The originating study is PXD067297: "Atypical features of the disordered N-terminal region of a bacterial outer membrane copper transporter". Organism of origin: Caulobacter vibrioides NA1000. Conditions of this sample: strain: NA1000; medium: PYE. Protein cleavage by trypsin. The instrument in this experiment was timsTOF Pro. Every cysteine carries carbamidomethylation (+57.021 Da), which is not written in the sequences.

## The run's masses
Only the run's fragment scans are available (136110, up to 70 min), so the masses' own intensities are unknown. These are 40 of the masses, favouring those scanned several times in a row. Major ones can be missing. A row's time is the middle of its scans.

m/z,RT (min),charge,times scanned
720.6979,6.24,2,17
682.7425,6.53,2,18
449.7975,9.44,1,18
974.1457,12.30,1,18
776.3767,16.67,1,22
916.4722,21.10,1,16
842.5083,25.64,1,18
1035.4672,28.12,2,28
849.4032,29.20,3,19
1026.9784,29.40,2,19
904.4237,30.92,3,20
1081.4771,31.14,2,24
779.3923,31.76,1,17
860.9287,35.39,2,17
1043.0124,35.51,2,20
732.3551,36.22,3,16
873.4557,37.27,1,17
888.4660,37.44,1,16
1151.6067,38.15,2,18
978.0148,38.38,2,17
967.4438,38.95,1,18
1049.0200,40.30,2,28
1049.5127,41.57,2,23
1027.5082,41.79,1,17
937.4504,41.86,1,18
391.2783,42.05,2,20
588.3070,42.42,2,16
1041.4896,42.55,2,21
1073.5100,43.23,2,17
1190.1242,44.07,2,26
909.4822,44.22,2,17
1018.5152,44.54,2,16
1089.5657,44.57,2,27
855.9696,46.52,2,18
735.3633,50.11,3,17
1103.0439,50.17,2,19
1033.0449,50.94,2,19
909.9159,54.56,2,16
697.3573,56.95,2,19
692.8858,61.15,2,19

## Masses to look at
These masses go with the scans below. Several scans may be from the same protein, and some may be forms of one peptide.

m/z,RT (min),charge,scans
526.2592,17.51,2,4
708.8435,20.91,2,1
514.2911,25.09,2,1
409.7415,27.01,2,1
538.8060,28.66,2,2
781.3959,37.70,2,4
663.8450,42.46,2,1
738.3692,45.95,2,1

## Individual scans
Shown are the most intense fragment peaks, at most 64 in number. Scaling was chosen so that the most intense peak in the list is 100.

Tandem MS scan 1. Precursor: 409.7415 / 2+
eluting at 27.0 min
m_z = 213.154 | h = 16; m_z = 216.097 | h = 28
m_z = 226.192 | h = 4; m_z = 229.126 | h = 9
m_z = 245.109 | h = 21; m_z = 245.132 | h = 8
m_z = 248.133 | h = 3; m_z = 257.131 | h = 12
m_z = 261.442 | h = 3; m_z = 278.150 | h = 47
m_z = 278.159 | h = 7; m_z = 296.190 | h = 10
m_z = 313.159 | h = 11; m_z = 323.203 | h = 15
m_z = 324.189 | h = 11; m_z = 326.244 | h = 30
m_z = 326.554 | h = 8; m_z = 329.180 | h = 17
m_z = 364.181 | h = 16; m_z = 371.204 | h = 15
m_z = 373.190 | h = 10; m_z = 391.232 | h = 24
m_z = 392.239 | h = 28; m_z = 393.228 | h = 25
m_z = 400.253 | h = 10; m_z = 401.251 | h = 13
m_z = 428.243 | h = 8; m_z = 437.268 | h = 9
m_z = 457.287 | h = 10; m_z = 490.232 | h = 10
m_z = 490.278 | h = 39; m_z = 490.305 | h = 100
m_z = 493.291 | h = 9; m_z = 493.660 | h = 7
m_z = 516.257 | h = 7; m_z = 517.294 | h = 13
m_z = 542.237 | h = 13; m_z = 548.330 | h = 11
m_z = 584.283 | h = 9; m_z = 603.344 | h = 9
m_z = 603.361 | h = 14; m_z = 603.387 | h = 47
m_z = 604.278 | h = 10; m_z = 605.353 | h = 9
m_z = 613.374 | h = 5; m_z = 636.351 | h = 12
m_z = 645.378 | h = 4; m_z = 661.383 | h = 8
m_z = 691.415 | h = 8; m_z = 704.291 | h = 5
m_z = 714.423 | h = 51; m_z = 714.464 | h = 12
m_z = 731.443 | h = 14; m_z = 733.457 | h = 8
Interpretation: SQLVIMK
Confidence: 0.98
Lower-ranked matches: -
From: Probable cytosol aminopeptidase (pepA, Q9A7M9)
Fragment assignments:
m/z 216.097: b2
m/z 278.150: y2
m/z 326.244: internal-LVI
m/z 329.180: b3
m/z 391.232: y3
m/z 400.253: a4
m/z 428.243: b4
m/z 490.305: y4
m/z 603.387: y5
m/z 714.423: y6-17
m/z 731.443: y6

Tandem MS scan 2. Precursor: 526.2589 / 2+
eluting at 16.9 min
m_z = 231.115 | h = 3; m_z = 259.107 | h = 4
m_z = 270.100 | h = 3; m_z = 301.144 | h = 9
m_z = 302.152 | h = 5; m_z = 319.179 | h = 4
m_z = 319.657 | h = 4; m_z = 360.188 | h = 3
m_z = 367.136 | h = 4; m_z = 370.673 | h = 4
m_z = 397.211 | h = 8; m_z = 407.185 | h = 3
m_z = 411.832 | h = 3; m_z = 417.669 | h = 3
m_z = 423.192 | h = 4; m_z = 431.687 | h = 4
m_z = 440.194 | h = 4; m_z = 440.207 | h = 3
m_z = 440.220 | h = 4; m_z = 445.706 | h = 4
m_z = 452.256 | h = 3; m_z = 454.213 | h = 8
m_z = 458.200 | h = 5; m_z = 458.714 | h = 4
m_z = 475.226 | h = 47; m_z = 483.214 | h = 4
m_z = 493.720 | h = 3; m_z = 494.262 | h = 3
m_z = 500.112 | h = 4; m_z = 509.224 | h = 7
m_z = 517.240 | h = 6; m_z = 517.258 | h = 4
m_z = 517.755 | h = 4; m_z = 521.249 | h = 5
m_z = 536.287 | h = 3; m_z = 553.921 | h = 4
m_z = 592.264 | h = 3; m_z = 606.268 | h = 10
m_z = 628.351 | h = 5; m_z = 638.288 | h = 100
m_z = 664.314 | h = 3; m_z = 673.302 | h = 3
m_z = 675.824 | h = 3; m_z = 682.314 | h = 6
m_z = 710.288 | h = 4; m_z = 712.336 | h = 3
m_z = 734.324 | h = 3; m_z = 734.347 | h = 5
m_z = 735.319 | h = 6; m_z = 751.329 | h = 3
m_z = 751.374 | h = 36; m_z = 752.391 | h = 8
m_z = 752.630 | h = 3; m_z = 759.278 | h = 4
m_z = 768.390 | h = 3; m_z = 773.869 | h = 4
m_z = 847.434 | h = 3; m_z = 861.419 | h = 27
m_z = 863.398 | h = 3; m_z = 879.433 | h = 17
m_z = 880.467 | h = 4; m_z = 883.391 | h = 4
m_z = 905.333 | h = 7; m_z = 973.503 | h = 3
Interpretation: TAQIYGNER
Confidence: 0.99
Lower-ranked matches: -
From: 2,5-diketo-D-gluconic acid reductase (CCNA_03541, A0A0H3CDD0)
Fragment assignments:
m/z 397.211: b4-17
m/z 440.220: y7^2
m/z 458.200: y4-17
m/z 475.226: y4
m/z 517.258: parent-18^2
m/z 517.755: parent-18^2 isotope
m/z 638.288: y5
m/z 734.347: y6-17
m/z 751.374: y6
m/z 861.419: y7-18
m/z 879.433: y7

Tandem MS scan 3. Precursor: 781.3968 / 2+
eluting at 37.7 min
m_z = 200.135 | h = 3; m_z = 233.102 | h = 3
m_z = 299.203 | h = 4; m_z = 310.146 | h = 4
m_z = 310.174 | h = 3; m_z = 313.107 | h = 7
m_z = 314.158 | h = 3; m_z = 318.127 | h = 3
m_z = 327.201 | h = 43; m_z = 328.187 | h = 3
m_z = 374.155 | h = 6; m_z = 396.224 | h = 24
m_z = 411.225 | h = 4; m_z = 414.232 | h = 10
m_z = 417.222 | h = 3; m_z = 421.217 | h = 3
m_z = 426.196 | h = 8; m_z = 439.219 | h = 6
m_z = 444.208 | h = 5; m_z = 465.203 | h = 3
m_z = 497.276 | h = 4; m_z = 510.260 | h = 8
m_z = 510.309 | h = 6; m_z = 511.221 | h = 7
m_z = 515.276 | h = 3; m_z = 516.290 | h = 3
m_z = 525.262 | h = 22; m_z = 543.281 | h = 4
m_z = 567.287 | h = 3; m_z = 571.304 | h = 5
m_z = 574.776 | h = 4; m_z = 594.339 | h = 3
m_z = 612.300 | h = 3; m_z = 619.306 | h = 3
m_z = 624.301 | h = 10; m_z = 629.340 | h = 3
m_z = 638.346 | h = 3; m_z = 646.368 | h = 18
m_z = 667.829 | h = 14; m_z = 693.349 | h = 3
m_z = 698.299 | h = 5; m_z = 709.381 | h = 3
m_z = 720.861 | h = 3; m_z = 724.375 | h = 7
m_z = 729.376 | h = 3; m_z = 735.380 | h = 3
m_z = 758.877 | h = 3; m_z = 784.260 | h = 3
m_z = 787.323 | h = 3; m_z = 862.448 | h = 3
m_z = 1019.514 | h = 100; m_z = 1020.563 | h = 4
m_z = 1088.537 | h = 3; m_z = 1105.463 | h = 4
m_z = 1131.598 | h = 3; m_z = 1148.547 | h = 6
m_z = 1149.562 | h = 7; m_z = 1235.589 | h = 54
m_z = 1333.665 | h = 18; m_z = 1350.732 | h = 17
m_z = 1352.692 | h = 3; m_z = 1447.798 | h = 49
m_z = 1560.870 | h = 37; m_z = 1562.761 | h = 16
Interpretation: NLVSEPANILHPEE
Confidence: 0.99
Lower-ranked matches: -
From: Probable cytosol aminopeptidase (pepA, Q9A7M9)
Fragment assignments:
m/z 299.203: a3
m/z 310.174: b3-17
m/z 327.201: b3
m/z 374.155: y3
m/z 396.224: b4-18
m/z 414.232: b4
m/z 510.260: y9^2
m/z 511.221: y4
m/z 525.262: b5-18
m/z 543.281: b5
m/z 574.776: y10^2
m/z 624.301: y5
m/z 646.368: internal-PANILH
m/z 667.829: y12^2
m/z 693.349: b7-18
m/z 724.375: y13^2
m/z 1019.514: y9
m/z 1148.547: y10
m/z 1235.589: y11

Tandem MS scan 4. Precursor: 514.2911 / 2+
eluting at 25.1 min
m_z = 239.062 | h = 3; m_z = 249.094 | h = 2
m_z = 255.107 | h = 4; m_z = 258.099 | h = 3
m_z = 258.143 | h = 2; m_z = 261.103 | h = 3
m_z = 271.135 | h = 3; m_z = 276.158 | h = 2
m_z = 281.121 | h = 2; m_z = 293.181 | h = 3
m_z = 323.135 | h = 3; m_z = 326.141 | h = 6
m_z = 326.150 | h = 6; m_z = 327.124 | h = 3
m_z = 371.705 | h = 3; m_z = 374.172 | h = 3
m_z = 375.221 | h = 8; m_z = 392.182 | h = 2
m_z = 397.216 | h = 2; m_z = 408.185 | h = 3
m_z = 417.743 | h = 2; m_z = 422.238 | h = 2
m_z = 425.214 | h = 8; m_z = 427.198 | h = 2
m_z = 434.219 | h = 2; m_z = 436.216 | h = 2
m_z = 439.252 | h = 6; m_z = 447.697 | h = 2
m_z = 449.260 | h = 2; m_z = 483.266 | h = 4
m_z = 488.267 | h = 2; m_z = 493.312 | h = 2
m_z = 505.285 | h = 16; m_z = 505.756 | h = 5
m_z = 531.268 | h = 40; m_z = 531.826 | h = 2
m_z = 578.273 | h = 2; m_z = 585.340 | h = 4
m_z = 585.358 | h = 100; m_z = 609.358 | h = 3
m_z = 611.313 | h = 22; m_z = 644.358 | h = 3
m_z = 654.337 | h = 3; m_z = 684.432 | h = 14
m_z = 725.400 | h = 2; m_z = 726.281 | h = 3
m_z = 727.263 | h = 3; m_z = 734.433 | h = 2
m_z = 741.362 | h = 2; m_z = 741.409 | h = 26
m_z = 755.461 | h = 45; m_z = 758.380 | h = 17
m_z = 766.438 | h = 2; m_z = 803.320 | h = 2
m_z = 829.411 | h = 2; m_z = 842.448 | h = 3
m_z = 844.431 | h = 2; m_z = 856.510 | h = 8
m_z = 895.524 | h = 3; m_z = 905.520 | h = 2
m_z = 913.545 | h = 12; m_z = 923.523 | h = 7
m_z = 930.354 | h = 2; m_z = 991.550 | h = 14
Interpretation: NGTAVPLVEK
Confidence: 0.99
Lower-ranked matches: -
From: 2,5-diketo-D-gluconic acid reductase (CCNA_03541, A0A0H3CDD0)
Fragment assignments:
m/z 255.107: b3-18
m/z 258.143: y2-18
m/z 276.158: y2
m/z 293.181: y5^2
m/z 326.150: b4-18
m/z 327.124: b4-17
m/z 375.221: y3
m/z 425.214: b5-18
m/z 439.252: internal-PLVE
m/z 505.285: parent-18^2
m/z 585.358: y5
m/z 684.432: y6
m/z 734.433: b8-18
m/z 755.461: y7
m/z 856.510: y8
m/z 895.524: y9-18
m/z 913.545: y9

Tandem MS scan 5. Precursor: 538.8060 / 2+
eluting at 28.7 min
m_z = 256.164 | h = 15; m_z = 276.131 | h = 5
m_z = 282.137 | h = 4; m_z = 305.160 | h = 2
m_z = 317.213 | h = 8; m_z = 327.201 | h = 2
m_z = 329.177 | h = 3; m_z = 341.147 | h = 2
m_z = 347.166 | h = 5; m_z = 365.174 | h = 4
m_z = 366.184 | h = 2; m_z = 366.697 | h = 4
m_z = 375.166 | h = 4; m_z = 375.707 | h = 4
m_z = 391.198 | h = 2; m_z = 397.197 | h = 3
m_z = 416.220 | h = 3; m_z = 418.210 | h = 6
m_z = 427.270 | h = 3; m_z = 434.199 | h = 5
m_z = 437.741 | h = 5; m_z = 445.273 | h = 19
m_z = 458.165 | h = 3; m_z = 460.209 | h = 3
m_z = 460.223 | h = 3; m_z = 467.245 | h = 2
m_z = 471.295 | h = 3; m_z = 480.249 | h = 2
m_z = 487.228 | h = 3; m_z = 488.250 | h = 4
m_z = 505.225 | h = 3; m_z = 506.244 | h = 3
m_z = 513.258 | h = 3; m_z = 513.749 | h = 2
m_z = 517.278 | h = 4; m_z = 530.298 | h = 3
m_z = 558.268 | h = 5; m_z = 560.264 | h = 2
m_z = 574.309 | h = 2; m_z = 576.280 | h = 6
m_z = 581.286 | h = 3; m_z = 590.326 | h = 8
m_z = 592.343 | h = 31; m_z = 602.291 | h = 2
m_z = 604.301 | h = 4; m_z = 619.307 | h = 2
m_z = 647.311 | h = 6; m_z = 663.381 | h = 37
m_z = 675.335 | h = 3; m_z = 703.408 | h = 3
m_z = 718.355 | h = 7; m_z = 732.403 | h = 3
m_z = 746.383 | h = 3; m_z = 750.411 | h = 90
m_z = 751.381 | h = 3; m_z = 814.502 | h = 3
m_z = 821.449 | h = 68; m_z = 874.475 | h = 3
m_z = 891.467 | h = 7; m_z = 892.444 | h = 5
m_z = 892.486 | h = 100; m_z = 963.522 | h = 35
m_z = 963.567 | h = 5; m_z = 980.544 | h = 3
Interpretation: LAAASAFQAVK
Confidence: 0.99
Lower-ranked matches: -
From: Probable cytosol aminopeptidase (pepA, Q9A7M9)
Fragment assignments:
m/z 256.164: b3
m/z 276.131: internal-FQ
m/z 317.213: y3
m/z 327.201: b4
m/z 375.707: y7^2
m/z 418.210: internal-AFQA
m/z 434.199: internal-SAFQ
m/z 437.741: y9-18^2
m/z 445.273: y4
m/z 530.298: parent-17^2
m/z 592.343: y5
m/z 663.381: y6
m/z 732.403: y7-18
m/z 750.411: y7
m/z 821.449: y8
m/z 874.475: y9-18
m/z 892.486: y9
m/z 963.522: y10

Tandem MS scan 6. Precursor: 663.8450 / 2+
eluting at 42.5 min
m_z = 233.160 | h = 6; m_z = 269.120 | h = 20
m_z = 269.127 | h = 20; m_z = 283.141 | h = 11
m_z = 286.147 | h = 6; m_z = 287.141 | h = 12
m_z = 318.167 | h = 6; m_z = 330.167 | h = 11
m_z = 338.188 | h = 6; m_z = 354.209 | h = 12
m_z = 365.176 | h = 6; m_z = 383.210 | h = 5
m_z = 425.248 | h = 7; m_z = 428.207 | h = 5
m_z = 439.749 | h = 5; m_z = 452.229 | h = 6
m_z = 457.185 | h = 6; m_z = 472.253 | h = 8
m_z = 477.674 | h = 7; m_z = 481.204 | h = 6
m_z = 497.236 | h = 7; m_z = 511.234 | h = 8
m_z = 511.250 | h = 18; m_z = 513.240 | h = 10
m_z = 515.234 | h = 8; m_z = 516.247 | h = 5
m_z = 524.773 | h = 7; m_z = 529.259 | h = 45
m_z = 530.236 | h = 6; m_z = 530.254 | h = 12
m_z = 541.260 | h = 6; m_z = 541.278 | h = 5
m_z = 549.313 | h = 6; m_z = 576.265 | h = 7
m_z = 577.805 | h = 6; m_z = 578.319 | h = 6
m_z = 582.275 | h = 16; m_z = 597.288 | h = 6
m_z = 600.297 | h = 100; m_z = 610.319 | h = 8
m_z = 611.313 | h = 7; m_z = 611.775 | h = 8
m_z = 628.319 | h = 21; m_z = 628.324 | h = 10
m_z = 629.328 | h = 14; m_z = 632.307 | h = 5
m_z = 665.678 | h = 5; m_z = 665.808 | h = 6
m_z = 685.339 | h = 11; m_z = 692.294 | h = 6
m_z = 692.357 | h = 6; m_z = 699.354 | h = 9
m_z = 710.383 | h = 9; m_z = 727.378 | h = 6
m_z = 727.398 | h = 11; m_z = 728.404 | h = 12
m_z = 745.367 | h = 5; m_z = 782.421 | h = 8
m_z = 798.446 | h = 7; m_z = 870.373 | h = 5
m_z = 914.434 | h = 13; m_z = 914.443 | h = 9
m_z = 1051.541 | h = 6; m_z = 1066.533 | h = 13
Interpretation: GQTLDIVAPNGLE
Confidence: 0.60
Lower-ranked matches: GQTLDLVAPNGLE, 0.20
I/L variants: identical fragment masses.
From: Probable cytosol aminopeptidase (pepA, Q9A7M9), if the peptide is right
Fragment assignments under the best match:
m/z 269.127: b3-18
m/z 283.141: internal-APN
m/z 318.167: y3
m/z 330.167: internal-TLD
m/z 497.236: b5-18
m/z 511.250: y5-18
m/z 529.259: y5
m/z 600.297: y6
m/z 610.319: b6-18
m/z 611.313: b6-17
m/z 628.324: b6
m/z 699.354: y7
m/z 710.383: b7-17
m/z 727.398: b7
m/z 798.446: b8
m/z 1066.533: b11

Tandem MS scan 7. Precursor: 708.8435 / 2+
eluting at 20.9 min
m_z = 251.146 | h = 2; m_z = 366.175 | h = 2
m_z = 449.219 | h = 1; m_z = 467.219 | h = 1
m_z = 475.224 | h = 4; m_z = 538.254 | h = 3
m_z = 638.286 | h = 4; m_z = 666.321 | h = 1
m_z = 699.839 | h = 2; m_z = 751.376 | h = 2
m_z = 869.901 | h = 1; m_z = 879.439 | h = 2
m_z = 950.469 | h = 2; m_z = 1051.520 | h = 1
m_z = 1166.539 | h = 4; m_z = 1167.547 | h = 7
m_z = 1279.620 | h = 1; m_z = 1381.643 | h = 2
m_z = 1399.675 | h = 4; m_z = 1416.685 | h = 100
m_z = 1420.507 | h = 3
Relative to scan 2, this peptide measures about 365.17 Da heavier. Recurring here: that scan's y4, y5, y6 and y7.
Interpretation: HIDTAQIYGNER
Confidence: 0.99
Lower-ranked matches: -
From: 2,5-diketo-D-gluconic acid reductase (CCNA_03541, A0A0H3CDD0)
Fragment assignments:
m/z 251.146: b2
m/z 366.175: b3
m/z 449.219: b4-18
m/z 467.219: b4
m/z 475.224: y4
m/z 538.254: b5
m/z 638.286: y5
m/z 666.321: b6
m/z 699.839: parent-18^2
m/z 751.376: y6
m/z 879.439: y7
m/z 950.469: y8
m/z 1051.520: y9
m/z 1166.539: y10
m/z 1279.620: y11
m/z 1416.685: parent

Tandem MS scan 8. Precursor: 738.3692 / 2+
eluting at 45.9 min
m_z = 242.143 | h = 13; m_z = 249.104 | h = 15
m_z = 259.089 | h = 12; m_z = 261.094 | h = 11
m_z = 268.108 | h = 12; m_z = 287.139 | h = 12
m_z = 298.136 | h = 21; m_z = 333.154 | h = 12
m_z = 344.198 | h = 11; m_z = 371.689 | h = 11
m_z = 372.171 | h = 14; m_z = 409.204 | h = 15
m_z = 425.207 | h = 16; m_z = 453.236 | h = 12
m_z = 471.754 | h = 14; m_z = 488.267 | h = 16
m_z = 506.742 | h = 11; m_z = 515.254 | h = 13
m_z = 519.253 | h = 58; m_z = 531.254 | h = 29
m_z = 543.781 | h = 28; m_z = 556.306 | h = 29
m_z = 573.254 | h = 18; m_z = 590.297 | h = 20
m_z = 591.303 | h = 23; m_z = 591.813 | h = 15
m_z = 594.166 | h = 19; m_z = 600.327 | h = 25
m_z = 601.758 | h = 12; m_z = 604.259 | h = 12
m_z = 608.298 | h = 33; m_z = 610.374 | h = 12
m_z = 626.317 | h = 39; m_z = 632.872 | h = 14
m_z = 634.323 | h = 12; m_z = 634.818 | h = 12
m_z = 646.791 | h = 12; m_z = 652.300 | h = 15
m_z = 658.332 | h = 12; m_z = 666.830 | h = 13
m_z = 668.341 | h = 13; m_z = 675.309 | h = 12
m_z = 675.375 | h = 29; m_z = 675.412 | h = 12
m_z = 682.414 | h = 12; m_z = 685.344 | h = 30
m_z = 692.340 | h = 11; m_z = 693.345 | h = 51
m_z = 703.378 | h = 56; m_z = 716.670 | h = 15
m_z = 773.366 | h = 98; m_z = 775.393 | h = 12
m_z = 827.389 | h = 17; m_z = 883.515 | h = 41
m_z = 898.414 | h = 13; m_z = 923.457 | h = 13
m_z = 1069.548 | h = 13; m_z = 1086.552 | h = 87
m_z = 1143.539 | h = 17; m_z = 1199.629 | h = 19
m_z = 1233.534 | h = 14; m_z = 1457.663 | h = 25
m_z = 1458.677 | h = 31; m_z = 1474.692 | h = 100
Interpretation: AIGLSNFPSAQLEE
Confidence: 0.80
Lower-ranked matches: -
From: 2,5-diketo-D-gluconic acid reductase (CCNA_03541, A0A0H3CDD0), if the peptide is right
Fragment assignments:
m/z 259.089: y2-18
m/z 372.171: y3-18
m/z 556.306: b6
m/z 675.375: a7
m/z 703.378: b7
m/z 773.366: y7
m/z 1086.552: b11
m/z 1199.629: b12

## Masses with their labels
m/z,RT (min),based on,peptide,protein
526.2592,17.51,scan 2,TAQIYGNER,"2,5-diketo-D-gluconic acid reductase (A0A0H3CDD0)"
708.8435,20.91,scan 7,HIDTAQIYGNER,"2,5-diketo-D-gluconic acid reductase (A0A0H3CDD0)"
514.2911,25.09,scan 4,NGTAVPLVEK,"2,5-diketo-D-gluconic acid reductase (A0A0H3CDD0)"
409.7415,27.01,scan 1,SQLVIMK,pepA
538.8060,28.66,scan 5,LAAASAFQAVK,pepA
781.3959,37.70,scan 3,NLVSEPANILHPEE,pepA
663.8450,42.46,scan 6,GQTLDIVAPNGLE (uncertain),"pepA, if the peptide is right"
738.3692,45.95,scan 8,AIGLSNFPSAQLEE (uncertain),"2,5-diketo-D-gluconic acid reductase (A0A0H3CDD0), if the peptide is right"

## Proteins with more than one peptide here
- Scans 1, 3 and 5: 3 peptides of Probable cytosol aminopeptidase (pepA, Q9A7M9). These scans cover residues 91-101, 180-193 and 235-241 of its 493 residues. Scan 6 may belong here too.
- Scans 2, 4 and 7: 3 peptides of 2,5-diketo-D-gluconic acid reductase (CCNA_03541, A0A0H3CDD0). These scans cover residues 27-36 and 44-55 of its 279 residues. Scan 8 may belong here too.